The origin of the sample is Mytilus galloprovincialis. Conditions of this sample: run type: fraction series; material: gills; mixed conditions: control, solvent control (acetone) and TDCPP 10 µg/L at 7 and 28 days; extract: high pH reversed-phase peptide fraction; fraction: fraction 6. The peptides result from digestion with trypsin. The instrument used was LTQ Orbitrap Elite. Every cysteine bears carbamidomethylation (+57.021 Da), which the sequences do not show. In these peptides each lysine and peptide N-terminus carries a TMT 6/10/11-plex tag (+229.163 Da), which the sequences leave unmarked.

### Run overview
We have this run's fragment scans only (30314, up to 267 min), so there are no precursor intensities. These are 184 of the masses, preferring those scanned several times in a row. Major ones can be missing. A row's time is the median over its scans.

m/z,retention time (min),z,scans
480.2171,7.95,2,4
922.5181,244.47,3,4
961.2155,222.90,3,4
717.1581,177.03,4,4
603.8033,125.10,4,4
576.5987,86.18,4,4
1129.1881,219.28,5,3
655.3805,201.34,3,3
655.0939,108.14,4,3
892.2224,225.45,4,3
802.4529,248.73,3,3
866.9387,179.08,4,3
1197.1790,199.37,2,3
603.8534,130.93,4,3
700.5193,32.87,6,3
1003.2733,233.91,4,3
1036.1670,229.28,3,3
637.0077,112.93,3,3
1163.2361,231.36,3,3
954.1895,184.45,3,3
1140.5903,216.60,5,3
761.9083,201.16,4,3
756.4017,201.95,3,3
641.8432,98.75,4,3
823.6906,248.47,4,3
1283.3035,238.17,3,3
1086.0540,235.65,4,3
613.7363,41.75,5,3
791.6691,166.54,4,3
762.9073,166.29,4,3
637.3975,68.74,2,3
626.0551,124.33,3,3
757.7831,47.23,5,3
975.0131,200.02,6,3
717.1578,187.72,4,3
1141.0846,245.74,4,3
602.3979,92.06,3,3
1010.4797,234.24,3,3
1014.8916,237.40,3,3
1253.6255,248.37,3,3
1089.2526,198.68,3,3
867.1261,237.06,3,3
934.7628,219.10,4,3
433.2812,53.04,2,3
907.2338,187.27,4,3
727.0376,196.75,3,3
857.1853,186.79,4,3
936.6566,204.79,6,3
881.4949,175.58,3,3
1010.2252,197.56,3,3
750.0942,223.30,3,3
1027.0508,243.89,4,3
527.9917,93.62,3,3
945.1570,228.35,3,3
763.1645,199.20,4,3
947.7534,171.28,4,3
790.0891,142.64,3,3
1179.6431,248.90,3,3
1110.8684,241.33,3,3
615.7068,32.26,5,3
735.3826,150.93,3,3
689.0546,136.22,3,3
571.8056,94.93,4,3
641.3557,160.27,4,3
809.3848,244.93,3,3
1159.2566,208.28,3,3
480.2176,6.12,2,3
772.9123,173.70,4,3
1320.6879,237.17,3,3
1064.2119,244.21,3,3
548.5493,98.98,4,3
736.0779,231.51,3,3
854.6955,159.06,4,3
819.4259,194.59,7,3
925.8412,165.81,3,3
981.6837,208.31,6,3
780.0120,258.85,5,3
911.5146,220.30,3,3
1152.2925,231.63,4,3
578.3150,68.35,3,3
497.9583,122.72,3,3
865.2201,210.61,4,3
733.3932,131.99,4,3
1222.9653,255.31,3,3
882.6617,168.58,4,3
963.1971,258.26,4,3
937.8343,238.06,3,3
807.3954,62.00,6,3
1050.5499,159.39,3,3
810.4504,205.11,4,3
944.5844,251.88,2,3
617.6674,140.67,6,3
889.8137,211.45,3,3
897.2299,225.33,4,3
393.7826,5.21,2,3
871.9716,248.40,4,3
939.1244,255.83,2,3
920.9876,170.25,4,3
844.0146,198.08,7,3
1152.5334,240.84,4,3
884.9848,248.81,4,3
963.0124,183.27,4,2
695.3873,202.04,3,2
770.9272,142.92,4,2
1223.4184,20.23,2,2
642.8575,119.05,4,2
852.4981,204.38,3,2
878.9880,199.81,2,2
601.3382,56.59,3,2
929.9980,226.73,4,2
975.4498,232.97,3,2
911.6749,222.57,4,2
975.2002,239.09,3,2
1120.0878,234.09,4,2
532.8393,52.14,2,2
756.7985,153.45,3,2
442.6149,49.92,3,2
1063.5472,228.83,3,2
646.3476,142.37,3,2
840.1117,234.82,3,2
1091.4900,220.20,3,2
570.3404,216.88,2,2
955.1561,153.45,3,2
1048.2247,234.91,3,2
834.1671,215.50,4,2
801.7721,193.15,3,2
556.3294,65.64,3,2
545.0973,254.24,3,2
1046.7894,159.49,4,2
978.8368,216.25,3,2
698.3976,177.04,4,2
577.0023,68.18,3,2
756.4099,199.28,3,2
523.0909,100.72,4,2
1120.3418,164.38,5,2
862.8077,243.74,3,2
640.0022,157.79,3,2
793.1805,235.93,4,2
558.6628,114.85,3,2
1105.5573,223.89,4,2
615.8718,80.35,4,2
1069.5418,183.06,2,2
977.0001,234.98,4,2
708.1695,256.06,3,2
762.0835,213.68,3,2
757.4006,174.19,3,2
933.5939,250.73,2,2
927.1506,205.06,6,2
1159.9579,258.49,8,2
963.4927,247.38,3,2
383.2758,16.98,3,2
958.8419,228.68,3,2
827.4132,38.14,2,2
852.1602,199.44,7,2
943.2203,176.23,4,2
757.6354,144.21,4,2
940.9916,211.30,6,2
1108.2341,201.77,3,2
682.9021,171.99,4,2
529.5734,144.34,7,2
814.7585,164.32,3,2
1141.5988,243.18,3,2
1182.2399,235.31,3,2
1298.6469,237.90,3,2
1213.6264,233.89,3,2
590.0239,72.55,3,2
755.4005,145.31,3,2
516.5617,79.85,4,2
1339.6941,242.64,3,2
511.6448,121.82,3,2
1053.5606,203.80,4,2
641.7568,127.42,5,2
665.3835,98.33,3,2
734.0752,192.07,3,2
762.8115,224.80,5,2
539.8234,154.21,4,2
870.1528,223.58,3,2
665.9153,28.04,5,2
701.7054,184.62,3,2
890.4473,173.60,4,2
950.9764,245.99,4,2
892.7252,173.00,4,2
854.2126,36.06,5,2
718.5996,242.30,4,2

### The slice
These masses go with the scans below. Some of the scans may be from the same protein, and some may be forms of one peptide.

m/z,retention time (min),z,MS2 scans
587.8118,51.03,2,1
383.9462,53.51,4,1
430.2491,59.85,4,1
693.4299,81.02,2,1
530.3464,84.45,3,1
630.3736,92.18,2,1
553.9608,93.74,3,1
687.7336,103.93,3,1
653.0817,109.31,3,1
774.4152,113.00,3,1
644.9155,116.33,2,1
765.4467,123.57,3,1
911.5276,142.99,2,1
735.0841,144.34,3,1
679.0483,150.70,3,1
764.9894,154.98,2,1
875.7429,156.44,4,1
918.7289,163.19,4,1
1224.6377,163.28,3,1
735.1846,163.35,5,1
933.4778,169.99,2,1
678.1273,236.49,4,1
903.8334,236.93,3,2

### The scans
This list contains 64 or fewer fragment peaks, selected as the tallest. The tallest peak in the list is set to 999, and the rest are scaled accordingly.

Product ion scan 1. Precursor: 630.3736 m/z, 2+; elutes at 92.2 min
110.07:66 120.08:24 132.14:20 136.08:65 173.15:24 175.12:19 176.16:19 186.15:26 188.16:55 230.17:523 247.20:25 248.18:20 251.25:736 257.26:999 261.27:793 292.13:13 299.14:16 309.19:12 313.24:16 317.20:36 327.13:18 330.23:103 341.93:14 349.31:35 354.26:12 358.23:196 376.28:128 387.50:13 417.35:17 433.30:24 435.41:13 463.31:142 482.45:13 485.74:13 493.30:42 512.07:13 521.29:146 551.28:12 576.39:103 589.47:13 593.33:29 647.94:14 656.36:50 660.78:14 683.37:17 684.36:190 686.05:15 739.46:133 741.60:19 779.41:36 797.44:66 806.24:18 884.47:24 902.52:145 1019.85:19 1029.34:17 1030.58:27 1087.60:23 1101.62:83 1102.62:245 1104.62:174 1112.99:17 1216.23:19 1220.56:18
Identified fragments: -
Assignment: unknown

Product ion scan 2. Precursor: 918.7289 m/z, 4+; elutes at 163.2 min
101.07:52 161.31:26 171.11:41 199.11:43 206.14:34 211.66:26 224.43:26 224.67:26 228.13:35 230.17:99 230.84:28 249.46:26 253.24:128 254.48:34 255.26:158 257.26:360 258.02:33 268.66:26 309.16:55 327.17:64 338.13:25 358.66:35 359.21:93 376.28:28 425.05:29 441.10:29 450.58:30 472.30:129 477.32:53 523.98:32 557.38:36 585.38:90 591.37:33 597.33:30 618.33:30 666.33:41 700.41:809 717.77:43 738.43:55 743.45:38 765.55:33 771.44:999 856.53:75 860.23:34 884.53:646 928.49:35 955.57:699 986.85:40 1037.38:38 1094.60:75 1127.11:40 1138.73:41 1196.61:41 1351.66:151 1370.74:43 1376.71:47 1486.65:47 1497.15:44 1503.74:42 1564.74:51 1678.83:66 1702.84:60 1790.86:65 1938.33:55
Identified fragments:
376.28,y1 +K
477.32,y2 +T
591.37,y3 +N
738.43,y4 +F
1094.60,y8
359.21,b1 +E
472.30,b2 +L
585.38,b3 +I
700.41,b4 +D
771.44,b5 +A
884.53,b6 +I
955.57,b7 +A
1702.84,y13-NH3
557.38,a3
743.45,a5
856.53,a6
171.11,internal PT-CO
199.11,internal PT
228.13,internal NL
309.16,internal PTQ-H2O
327.17,internal PTQ
101.07,imm. Q
230.17,cleaved tag
Assignment: ELIDAIAPTQCGNLNLPDRPCPTGTFNTK
Confidence: good

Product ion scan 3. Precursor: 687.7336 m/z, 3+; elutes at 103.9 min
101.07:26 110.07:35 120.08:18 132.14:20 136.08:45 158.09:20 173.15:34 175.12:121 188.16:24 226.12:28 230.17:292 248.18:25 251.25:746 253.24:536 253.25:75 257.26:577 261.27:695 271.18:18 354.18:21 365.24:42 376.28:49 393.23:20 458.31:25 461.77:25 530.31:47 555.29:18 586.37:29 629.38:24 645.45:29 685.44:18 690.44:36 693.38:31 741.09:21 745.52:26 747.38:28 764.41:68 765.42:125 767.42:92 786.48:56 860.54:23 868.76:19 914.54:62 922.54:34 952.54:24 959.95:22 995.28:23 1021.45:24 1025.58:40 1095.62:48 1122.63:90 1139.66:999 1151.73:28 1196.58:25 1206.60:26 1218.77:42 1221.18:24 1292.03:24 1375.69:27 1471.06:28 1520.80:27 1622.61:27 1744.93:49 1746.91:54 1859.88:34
Identified fragments:
175.12,y1 +R
458.31,y4 +LGL
586.37,y5 +Q
685.44,y6 +V
786.48,y7 +T
914.54,y8 +Q
1139.66,y10 +PQ
393.23,b1 +Y
922.54,b4 +GKD
461.77,b4^2
158.09,y1-NH3
271.18,y2-NH3
1025.58,y9-NH3
1122.63,y10-NH3
365.24,a1
354.18,internal PQQ
530.31,internal GKD
101.07,imm. Q
136.08,imm. Y
230.17,cleaved tag
Assignment: YGKDPQQTVQLGLR
Confidence: firm

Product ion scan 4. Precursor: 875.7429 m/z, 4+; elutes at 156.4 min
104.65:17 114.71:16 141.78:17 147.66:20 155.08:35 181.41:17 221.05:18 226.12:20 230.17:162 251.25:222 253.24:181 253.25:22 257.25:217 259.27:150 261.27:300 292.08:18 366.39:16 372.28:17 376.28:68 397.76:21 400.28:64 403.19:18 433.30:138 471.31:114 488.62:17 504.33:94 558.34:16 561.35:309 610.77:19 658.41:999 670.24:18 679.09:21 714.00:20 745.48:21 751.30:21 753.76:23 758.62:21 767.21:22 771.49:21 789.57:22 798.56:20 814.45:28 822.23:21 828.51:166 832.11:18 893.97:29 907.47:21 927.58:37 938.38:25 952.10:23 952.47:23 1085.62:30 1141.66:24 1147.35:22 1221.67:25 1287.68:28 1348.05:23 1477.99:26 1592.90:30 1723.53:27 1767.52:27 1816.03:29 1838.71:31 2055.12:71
Identified fragments:
376.28,y1 +K
433.30,y2 +G
504.33,y3 +A
561.35,y4 +G
658.41,y5 +P
771.49,y6 +L
828.51,y7 +G
927.58,y8 +V
400.28,b2 +GI
471.31,b3 +A
1141.66,b14^2
1221.67,b15^2 +C
372.28,a2
155.08,internal PG
226.12,internal PGA
292.08,internal CM
230.17,cleaved tag
Assignment: GIAPPEKKEECEIICMVGLPGAGK
Confidence: firm

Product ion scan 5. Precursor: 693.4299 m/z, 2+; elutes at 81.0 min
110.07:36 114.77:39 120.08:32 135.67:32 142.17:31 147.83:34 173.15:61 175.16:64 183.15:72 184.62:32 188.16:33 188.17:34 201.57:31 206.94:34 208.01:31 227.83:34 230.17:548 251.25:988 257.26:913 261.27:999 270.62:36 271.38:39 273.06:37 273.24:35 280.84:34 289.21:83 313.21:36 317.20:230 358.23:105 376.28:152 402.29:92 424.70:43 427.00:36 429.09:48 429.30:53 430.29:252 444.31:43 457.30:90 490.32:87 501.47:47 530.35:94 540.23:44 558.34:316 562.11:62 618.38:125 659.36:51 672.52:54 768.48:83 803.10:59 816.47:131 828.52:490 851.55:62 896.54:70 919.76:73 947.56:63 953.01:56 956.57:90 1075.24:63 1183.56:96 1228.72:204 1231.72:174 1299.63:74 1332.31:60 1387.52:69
Identified fragments:
376.28,y1 +K
490.32,y2 +N
618.38,y3 +Q
828.52,y5 +PI
956.57,y6 +Q
317.20,b1 +S
430.29,b2 +I
558.34,b3 +Q
768.48,b5 +PI
896.54,b6 +Q
289.21,a1
402.29,a2
530.35,a3
230.17,cleaved tag
Assignment: SIQPIQNK
Confidence: firm

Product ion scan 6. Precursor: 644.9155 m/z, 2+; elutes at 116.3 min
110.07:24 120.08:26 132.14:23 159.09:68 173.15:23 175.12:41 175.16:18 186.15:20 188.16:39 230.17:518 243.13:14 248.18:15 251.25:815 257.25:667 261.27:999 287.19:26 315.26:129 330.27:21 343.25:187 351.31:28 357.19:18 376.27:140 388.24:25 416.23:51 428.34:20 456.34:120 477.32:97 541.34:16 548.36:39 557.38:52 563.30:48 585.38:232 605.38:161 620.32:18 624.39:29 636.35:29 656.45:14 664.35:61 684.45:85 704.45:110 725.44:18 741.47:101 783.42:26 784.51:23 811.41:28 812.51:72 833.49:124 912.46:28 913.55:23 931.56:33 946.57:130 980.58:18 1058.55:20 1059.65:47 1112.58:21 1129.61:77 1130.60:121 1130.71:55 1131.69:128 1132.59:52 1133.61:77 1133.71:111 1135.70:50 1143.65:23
Identified fragments:
376.27,y1 +K
477.32,y2 +T
548.36,y3 +A
605.38,y4 +G
704.45,y5 +V
833.49,y6 +E
946.57,y7 +L
343.25,b1 +L
456.34,b2 +L
585.38,b3 +E
684.45,b4 +V
741.47,b5 +G
812.51,b6 +A
913.55,b7 +T
315.26,a1
428.34,a2
557.38,a3
656.45,a4
784.51,a6
230.17,cleaved tag
Assignment: LLEVGATK
Confidence: firm
Another precursor seems to contribute: GEFTFTK (2+), giving b2 416.23, b3 563.30, y3 624.39, b4 664.35, y4 725.44, b5 811.41, b6 912.46

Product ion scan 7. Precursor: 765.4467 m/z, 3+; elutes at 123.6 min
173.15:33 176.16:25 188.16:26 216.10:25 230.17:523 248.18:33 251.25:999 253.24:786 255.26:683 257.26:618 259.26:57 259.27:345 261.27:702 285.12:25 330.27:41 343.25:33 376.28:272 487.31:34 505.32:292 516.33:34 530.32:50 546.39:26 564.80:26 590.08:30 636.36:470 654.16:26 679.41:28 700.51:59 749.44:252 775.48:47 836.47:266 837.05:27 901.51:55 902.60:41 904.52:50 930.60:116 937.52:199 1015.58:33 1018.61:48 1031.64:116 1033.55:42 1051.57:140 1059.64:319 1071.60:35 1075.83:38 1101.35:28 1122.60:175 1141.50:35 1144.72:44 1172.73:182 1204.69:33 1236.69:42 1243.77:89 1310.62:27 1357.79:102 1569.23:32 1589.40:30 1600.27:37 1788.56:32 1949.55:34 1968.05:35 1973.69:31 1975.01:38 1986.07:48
Identified fragments: -
Assignment: unknown

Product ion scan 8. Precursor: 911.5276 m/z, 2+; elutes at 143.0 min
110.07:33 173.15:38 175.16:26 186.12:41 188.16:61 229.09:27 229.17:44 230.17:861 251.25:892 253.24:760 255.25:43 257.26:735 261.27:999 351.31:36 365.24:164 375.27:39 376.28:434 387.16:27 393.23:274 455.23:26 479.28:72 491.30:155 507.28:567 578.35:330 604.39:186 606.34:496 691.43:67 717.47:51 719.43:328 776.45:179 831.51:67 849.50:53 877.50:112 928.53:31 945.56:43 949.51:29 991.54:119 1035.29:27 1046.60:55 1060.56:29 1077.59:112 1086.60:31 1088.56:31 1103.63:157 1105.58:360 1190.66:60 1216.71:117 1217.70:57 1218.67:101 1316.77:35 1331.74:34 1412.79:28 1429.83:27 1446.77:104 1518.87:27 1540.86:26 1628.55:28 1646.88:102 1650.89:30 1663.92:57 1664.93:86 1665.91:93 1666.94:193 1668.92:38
Identified fragments:
376.28,y1 +K
491.30,y2 +D
604.39,y3 +I
717.47,y4 +I
831.51,y5 +N
945.56,y6 +N
1046.60,y7 +T
1103.63,y8 +G
1216.71,y9 +L
1429.83,y11 +NV
393.23,b1 +Y
507.28,b2 +N
606.34,b3 +V
719.43,b4 +L
776.45,b5 +G
877.50,b6 +T
991.54,b7 +N
1105.58,b8 +N
1218.67,b9 +I
1331.74,b10 +I
1446.77,b11 +D
928.53,y6-NH3
1086.60,y8-NH3
1412.79,y11-NH3
1088.56,b8-NH3
365.24,a1
479.28,a2
578.35,a3
691.43,a4
849.50,a6
1077.59,a8
229.09,internal NN
387.16,internal GTNN
230.17,cleaved tag
Assignment: YNVLGTNNIIDK
Confidence: firm

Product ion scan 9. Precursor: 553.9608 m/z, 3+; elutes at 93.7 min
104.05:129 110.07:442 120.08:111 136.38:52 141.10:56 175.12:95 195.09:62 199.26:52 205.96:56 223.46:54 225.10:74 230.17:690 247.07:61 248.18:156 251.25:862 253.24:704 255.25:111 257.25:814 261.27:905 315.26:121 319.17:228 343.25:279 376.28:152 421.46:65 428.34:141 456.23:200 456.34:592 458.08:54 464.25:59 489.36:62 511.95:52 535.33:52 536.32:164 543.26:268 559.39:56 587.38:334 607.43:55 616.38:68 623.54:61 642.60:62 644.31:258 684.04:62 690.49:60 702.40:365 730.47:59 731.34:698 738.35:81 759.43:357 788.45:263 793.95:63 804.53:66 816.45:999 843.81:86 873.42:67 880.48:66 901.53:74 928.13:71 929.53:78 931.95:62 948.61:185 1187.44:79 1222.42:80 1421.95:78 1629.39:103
Identified fragments:
175.12,y1 +R
319.17,y3 +GS
456.23,y4 +H
543.26,y5 +S
644.31,y6 +T
731.34,y7 +S
343.25,b1 +L
456.34,b2 +L
587.38,b3 +M
702.40,b4 +D
759.43,b5 +G
816.45,b6 +G
929.53,b7 +L
315.26,a1
428.34,a2
559.39,a3
788.45,a6
901.53,a7
195.09,internal HG
225.10,internal SH
247.07,internal MD
104.05,imm. M
110.07,imm. H
230.17,cleaved tag
Assignment: LLMDGGLSTSHGSR
Confidence: firm

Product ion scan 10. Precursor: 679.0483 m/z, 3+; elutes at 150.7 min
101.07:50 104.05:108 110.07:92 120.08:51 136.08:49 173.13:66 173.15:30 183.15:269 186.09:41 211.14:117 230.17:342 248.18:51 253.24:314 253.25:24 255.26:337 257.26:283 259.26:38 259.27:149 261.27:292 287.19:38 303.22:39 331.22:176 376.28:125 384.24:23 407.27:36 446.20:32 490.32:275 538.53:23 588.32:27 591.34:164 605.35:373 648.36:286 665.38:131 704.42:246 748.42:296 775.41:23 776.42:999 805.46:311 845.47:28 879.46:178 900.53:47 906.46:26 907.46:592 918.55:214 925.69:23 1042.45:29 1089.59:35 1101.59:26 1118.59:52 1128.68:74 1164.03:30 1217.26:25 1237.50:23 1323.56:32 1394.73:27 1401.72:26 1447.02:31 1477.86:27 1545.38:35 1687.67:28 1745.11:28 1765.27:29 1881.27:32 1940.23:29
Identified fragments:
376.28,y1 +K
490.32,y2 +N
605.35,y3 +D
704.42,y4 +V
805.46,y5 +T
918.55,y6 +L
1128.68,y8 +PI
331.22,b1 +T
591.34,b3 +PY
648.36,b4 +G
776.42,b5 +Q
907.46,b6 +M
588.32,y3-NH3
900.53,y6-H2O
303.22,a1
748.42,a5
879.46,a6
183.15,internal PI-CO
186.09,internal GQ
211.14,internal PI
446.20,internal PYGQ
101.07,imm. Q
104.05,imm. M
136.08,imm. Y
230.17,cleaved tag
Assignment: TPYGQMPILTVDNK
Confidence: firm

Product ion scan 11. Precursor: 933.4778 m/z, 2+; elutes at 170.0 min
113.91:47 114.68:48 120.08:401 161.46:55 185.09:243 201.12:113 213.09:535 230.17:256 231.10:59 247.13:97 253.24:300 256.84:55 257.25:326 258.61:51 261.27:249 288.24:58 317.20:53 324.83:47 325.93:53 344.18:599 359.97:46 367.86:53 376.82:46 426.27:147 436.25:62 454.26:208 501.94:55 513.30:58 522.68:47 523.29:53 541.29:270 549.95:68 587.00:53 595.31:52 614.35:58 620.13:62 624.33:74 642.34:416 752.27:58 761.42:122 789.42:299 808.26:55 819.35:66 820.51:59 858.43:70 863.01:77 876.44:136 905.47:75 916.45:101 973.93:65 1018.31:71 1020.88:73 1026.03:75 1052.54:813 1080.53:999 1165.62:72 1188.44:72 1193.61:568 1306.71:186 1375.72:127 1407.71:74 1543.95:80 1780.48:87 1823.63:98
Identified fragments:
247.13,y2 +DI
344.18,y3 +P
317.20,b1 +S
454.26,b2 +H
541.29,b3 +S
642.34,b4 +T
789.42,b5 +F
876.44,b6 +S
1080.53,b8 +GF
1193.61,b9 +L
1306.71,b10 +I
436.25,b2-H2O
523.29,b3-H2O
624.33,b4-H2O
858.43,b6-H2O
1375.72,b11-H2O
426.27,a2
513.30,a3
614.35,a4
761.42,a5
1052.54,a8
1165.62,a9
185.09,internal PD-CO
201.12,internal IS
213.09,internal PD
120.08,imm. F
230.17,cleaved tag
Assignment: SHSTFSGFLISEPDI
Confidence: firm

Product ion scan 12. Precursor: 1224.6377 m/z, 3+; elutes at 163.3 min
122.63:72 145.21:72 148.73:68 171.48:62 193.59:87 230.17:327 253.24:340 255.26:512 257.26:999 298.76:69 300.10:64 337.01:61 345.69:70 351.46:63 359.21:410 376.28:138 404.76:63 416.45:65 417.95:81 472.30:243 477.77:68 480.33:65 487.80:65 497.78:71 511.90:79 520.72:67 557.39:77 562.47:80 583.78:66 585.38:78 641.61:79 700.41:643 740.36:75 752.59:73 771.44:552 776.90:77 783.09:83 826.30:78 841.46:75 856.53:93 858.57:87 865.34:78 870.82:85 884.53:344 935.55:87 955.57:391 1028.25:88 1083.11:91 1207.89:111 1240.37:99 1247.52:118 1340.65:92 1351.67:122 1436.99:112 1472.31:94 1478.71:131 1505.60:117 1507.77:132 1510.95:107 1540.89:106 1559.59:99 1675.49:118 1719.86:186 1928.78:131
The same neutral mass as scan 2, in a different charge state and at about the same time. Recurring here: that scan's b1, b2, b3, b4, b5, b6, b7 and y1.
Identified fragments:
376.28,y1 +K
1507.77,y11
1719.86,y13 +PD
359.21,b1 +E
472.30,b2 +L
585.38,b3 +I
700.41,b4 +D
771.44,b5 +A
884.53,b6 +I
955.57,b7 +A
557.39,a3
856.53,a6
230.17,cleaved tag
Assignment: ELIDAIAPTQCGNLNLPDRPCPTGTFNTK
Confidence: good

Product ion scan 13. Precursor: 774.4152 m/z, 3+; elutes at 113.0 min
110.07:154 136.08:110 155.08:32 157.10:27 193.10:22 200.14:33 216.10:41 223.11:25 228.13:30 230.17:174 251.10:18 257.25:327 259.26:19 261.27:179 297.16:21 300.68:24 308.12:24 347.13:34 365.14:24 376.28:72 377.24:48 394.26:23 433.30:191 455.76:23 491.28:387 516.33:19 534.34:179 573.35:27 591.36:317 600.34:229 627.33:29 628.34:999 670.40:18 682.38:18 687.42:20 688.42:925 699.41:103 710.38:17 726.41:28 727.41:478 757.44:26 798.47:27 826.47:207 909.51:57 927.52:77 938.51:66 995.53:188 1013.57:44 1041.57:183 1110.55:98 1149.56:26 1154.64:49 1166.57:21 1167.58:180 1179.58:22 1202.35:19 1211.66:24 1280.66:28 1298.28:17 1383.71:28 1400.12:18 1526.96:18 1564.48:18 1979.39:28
Identified fragments:
376.28,y1 +K
433.30,y2 +G
534.34,y3 +T
591.36,y4 +G
688.42,y5 +P
938.51,y7 +YS
995.53,y8 +G
1110.55,y9 +N[+0.9840]
1167.58,y10 +G
1280.66,y11 +I
377.24,b1 +F
491.28,b2 +N
628.34,b3 +H
727.41,b4 +V
826.47,b5 +V
927.52,b6 +T
1041.57,b7 +N
1154.64,b8 +I
1211.66,b9 +G
1383.71,b11 +N[+0.9840]G
516.33,y3-H2O
573.35,y4-H2O
670.40,y5-H2O
757.44,y6-H2O
1149.56,y10-H2O
710.38,b4-NH3
909.51,b6-H2O
600.34,a3
699.41,a4
1013.57,a7
155.08,internal PG
200.14,internal NI-CO
216.10,internal TN
223.11,internal YS-CO
228.13,internal NI
251.10,internal YS
308.12,internal GYS
110.07,imm. H
136.08,imm. Y
230.17,cleaved tag
Assignment: FNHVVTNIGN[+0.9840]GYSPGTGK
Confidence: firm

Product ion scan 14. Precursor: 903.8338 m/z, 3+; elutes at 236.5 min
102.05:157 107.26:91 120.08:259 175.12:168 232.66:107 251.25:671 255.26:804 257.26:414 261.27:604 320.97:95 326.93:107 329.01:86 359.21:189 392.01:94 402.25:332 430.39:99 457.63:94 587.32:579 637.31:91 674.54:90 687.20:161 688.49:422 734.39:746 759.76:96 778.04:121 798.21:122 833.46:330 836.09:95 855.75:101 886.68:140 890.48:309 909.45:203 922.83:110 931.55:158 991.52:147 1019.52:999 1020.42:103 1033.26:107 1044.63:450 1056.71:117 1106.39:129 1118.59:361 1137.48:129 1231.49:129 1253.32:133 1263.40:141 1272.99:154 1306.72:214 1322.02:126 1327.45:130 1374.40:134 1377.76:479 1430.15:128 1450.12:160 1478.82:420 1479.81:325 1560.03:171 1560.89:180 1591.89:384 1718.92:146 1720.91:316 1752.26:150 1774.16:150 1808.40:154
Identified fragments:
175.12,y1 +R
402.25,y3 +QV
931.55,y6 +GKD
1044.63,y7 +L
1306.72,y9 +FD
1377.76,y10 +A
1478.82,y11 +T
1591.89,y12 +I
359.21,b1 +E
587.32,b3 +LD
734.39,b4 +F
833.46,b5 +V
890.48,b6 +G
1019.52,b7 +E
1118.59,b8 +V
991.52,a7
102.05,imm. E
120.08,imm. F
Assignment: ELDFVGEVITAFDLGKDQVR
Confidence: firm

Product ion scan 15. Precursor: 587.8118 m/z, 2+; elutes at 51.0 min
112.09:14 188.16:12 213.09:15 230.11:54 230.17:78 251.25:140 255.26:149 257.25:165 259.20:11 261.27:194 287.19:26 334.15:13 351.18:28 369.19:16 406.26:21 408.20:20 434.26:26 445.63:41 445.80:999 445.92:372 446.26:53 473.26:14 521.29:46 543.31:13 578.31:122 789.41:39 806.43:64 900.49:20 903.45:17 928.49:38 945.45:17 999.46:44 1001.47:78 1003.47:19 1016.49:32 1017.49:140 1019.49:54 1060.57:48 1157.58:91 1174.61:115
Identified fragments:
230.11,y2 +PN
287.19,b1 +G
434.26,b2 +F
521.29,b3 +S
578.31,b4 +G
789.41,b6 +PN
473.26,b7^2 +R
213.09,y2-NH3
369.19,y3-NH3
928.49,b7-NH3
259.20,a1
406.26,a2
1174.61,precursor
112.09,imm. R-NH3
230.17,cleaved tag
Assignment: GFSGPNRPN
Confidence: good

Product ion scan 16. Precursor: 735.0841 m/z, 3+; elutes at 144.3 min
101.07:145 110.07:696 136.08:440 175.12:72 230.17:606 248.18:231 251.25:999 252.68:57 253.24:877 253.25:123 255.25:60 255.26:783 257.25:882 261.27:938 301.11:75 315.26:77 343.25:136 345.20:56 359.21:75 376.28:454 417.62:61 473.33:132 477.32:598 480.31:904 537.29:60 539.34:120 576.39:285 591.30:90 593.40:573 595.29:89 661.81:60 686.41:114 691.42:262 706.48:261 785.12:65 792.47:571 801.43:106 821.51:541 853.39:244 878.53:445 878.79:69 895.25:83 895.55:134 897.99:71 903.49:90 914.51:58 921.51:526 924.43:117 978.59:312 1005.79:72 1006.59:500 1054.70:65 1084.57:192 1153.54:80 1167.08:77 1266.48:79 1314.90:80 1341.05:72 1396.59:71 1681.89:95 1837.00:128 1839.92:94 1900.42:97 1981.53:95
Identified fragments:
376.28,y1 +K
477.32,y2 +T
576.39,y3 +V
691.42,y4 +D
792.47,y5 +T
921.51,y6 +E
1084.57,y7 +Y
343.25,b1 +I
480.31,b2 +H
593.40,b3 +L
706.48,b4 +L
821.51,b5 +D
878.53,b6 +G
1006.59,b7 +Q
903.49,y6-H2O
315.26,a1
978.59,a7
301.11,internal DGQ
101.07,imm. Q
110.07,imm. H
136.08,imm. Y
230.17,cleaved tag
Assignment: IHLLDGQLYETDVTK
Confidence: firm

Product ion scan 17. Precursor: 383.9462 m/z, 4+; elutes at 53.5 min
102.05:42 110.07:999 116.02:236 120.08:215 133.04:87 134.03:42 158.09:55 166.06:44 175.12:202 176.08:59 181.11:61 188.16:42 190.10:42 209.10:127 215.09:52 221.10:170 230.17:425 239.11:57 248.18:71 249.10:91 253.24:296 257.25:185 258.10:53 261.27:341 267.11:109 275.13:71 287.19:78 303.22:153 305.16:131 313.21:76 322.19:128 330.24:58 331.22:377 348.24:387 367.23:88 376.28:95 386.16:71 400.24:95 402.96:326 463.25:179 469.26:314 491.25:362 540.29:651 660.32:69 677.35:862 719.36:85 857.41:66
Identified fragments:
175.12,y1 +R
322.19,y2 +F
469.26,y3 +F
540.29,y4 +A
677.35,y5 +H
331.22,b1 +T
491.25,b2 +C
719.36,b4 +VE
158.09,y1-NH3
305.16,y2-NH3
660.32,y5-NH3
303.22,a1
463.25,a2
181.11,internal HA-CO
209.10,internal HA
239.11,internal EH-CO
249.10,internal EH-H2O
267.11,internal EH
275.13,internal HH
102.05,imm. E
110.07,imm. H
120.08,imm. F
133.04,imm. C(cam)
230.17,cleaved tag
Assignment: TCVEHHAFFR
Confidence: firm

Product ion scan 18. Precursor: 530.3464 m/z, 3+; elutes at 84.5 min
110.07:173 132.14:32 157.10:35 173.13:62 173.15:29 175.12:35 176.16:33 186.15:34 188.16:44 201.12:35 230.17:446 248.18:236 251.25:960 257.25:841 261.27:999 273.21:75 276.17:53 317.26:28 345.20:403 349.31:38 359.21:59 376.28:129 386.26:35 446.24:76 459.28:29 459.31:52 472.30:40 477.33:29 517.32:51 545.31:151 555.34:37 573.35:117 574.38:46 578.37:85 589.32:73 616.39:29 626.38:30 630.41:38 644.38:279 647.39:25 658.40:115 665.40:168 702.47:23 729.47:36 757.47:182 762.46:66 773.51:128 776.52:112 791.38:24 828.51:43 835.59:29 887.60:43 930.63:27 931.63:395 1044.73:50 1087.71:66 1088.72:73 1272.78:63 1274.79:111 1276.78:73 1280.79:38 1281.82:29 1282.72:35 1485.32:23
Identified fragments: -
Assignment: no confident match

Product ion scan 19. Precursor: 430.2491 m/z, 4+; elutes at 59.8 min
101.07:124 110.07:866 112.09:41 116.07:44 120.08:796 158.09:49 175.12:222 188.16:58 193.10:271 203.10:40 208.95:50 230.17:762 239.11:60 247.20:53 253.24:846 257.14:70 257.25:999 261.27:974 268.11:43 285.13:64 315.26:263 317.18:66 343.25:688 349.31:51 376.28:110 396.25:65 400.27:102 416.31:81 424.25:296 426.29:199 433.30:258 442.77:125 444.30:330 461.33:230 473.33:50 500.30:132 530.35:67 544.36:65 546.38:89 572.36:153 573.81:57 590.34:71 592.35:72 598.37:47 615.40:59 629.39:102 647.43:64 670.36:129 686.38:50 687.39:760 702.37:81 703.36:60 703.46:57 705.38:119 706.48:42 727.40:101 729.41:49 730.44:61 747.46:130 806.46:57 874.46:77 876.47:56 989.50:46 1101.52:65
Identified fragments:
175.12,y1 +R
747.46,y4 +TNK
442.77,y5^2 +H
573.81,y7^2 +DF
343.25,b1 +L
444.30,b2 +T
572.36,b3 +Q
687.39,b4 +D
158.09,y1-NH3
629.39,y3-NH3
730.44,y4-NH3
426.29,b2-H2O
670.36,b4-NH3
315.26,a1
416.31,a2
544.36,a3
239.11,internal HT
257.14,internal FH-CO
285.13,internal FH
101.07,imm. Q
110.07,imm. H
112.09,imm. R-NH3
120.08,imm. F
230.17,cleaved tag
Assignment: LTQDFHTNKR
Confidence: firm

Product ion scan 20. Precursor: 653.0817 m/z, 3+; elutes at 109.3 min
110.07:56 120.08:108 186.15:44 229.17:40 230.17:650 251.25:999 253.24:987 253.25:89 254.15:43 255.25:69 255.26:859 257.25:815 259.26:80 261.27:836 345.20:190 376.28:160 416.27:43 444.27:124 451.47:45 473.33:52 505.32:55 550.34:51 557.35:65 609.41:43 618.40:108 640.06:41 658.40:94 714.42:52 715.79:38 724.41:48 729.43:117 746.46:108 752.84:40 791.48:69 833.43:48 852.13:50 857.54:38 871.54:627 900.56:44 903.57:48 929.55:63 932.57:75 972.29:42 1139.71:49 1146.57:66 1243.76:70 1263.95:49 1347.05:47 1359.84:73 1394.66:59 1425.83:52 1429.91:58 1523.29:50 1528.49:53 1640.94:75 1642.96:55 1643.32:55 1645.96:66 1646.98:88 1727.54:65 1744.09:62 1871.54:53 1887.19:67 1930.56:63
Identified fragments:
376.28,y1 +K
505.32,y2 +E
618.40,y3 +I
871.54,y6 +PGV
345.20,b1 +D
444.27,b2 +V
557.35,b3 +I
658.40,b4 +T
729.43,b5 +A
791.48,b11^2
416.27,a2
230.17,cleaved tag
Assignment: DVITAKPGVIEK
Confidence: firm

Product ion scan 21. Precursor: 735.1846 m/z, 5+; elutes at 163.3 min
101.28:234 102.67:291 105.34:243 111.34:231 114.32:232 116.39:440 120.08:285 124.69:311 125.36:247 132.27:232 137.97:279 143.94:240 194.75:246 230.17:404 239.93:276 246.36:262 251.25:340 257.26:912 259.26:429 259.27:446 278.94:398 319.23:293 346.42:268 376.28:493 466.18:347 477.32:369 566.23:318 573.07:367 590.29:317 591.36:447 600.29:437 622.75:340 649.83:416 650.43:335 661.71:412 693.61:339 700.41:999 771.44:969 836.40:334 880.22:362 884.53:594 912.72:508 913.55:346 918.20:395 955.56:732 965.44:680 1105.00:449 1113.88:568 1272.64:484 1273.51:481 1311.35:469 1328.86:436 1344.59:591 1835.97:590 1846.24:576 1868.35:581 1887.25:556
Same neutral mass as scan 2, at another charge and at about the same time. Shared peaks include that scan's b4, b5, b6, b7, y1, y2 and y3.
Identified fragments:
376.28,y1 +K
477.32,y2 +T
591.36,y3 +N
700.41,b4
771.44,b5 +A
884.53,b6 +I
955.56,b7 +A
120.08,imm. F
230.17,cleaved tag
Assignment: ELIDAIAPTQCGNLNLPDRPCPTGTFNTK
Confidence: good

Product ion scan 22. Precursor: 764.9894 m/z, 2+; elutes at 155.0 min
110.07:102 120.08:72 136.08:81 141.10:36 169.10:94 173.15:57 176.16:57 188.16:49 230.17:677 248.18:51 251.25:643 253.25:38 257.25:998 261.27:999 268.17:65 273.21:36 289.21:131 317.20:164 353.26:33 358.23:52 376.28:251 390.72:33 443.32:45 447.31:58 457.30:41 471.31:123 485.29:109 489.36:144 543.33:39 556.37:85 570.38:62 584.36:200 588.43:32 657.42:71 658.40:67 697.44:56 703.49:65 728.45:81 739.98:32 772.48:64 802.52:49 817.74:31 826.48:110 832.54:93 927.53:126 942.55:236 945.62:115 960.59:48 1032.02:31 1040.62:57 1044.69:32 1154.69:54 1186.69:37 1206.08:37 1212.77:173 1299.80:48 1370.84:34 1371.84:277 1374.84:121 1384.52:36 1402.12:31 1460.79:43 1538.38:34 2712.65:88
Identified fragments:
376.28,y1 +K
489.36,y2 +L
703.49,y4 +TI
832.54,y5 +E
945.62,y6 +I
1044.69,y7 +V
1212.77,y9 +PA
317.20,b1 +S
485.29,b3 +PA
584.36,b4 +V
697.44,b5 +I
826.48,b6 +E
927.53,b7 +T
1040.62,b8 +I
289.21,a1
457.30,a3
556.37,a4
268.17,internal PAV
230.17,cleaved tag
Assignment: SPAVIETILK
Confidence: firm

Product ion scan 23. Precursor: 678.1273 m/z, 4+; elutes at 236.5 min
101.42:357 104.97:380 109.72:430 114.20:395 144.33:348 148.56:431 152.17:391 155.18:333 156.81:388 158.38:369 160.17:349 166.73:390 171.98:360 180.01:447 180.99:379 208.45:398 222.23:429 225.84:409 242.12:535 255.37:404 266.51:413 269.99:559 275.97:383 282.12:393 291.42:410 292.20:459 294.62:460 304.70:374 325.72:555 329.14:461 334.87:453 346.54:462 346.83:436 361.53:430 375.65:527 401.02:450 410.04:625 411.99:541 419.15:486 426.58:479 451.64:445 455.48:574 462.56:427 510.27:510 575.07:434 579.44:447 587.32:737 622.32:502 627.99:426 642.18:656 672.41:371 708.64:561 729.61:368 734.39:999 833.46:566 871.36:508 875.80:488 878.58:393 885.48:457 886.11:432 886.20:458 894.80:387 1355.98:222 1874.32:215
The same neutral mass as scan 14, at another charge and at about the same time. Shared peaks include scan 14's b3, b4 and b5.
Identified fragments:
587.32,b3 +ELD
734.39,b4 +F
833.46,b5 +V
Assignment: ELDFVGEVITAFDLGKDQVR
Confidence: tentative

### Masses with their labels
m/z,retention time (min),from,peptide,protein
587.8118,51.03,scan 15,GFSGPNRPN,Small ribosomal subunit protein eS17 (A0A8B6CSI5)
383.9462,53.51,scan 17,TCVEHHAFFR,Erythrocyte membrane protein band 4.1 (A0A8B6FT17)
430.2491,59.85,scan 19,LTQDFHTNKR,Small ribosomal subunit protein eS17 (A0A8B6CSI5)
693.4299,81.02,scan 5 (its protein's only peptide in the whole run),SIQPIQNK,Exocyst complex component 3 (A0A8B6G0V1) (rests on one peptide)
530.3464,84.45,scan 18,unassigned,-
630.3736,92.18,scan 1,unassigned,-
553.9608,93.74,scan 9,LLMDGGLSTSHGSR,Shell nacre collagen-like protein 1 (A0A0K0PUP6)
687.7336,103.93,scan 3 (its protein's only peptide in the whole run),YGKDPQQTVQLGLR,Eyes absent homolog (A0A8B6H3G3) (rests on one peptide)
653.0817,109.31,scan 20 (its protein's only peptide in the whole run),DVITAKPGVIEK,Calponin-homology (CH) domain-containing protein (A0A8B6CH27) (rests on one peptide)
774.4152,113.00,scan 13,FNHVVTNIGN[+0.9840]GYSPGTGK,C1q domain-containing protein (A0A8B6D0S5)
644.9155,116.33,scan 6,LLEVGATK,Heterogeneous nuclear ribonucleoprotein U-like protein 1 (A0A8B6GMB0)
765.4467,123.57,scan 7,unassigned,-
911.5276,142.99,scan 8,YNVLGTNNIIDK,Heterogeneous nuclear ribonucleoprotein U-like protein 1 (A0A8B6GMB0)
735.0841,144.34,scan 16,IHLLDGQLYETDVTK,Erythrocyte membrane protein band 4.1 (A0A8B6FT17)
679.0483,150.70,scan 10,TPYGQMPILTVDNK,Prostaglandin-H2 D-isomerase / glutathione transferase (A0A8B6DUI6)
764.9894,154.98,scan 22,SPAVIETILK,Arachidonate 5-lipoxygenase (A0A8B6DH95)
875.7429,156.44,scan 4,GIAPPEKKEECEIICMVGLPGAGK,Heterogeneous nuclear ribonucleoprotein U-like protein 1 (A0A8B6GMB0)
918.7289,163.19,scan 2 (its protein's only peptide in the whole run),ELIDAIAPTQCGNLNLPDRPCPTGTFNTK,Uncharacterized protein (A0A8B6BE56) (rests on one peptide)
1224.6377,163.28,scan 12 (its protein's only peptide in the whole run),ELIDAIAPTQCGNLNLPDRPCPTGTFNTK,Uncharacterized protein (A0A8B6BE56) (rests on one peptide)
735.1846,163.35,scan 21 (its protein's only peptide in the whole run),ELIDAIAPTQCGNLNLPDRPCPTGTFNTK,Uncharacterized protein (A0A8B6BE56) (rests on one peptide)
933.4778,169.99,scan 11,SHSTFSGFLISEPDI,C1q domain-containing protein (A0A8B6D0S5)
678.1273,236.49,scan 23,ELDFVGEVITAFDLGKDQVR (uncertain),"Shell nacre collagen-like protein 1 (A0A0K0PUP6), if the peptide is right"
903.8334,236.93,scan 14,ELDFVGEVITAFDLGKDQVR,Shell nacre collagen-like protein 1 (A0A0K0PUP6)

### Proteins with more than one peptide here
- Scans 4, 6 and 8: 3 peptides of Heterogeneous nuclear ribonucleoprotein U-like protein 1 (MGAL_10B089237, A0A8B6GMB0). These scans cover residues 412-435, 451-462 and 492-499 of its 823 residues.
- Scans 9 and 14: 2 peptides of Shell nacre collagen-like protein 1 (A0A0K0PUP6). These scans cover residues 58-77 and 130-143 of its 180 residues. Scan 23 may belong here too.
- Scans 11 and 13: 2 peptides of C1q domain-containing protein (MGAL_10B072756, A0A8B6D0S5). These scans cover residues 187-204 and 282-296 of its 296 residues.
- Scans 15 and 19: 2 peptides of Small ribosomal subunit protein eS17 (MGAL_10B054150, A0A8B6CSI5). These scans cover residues 24-33 and 130-138 of its 138 residues.
- Scans 16 and 17: 2 peptides of Erythrocyte membrane protein band 4.1 (MGAL_10B088101, A0A8B6FT17). These scans cover residues 196-210 and 465-474 of its 1012 residues.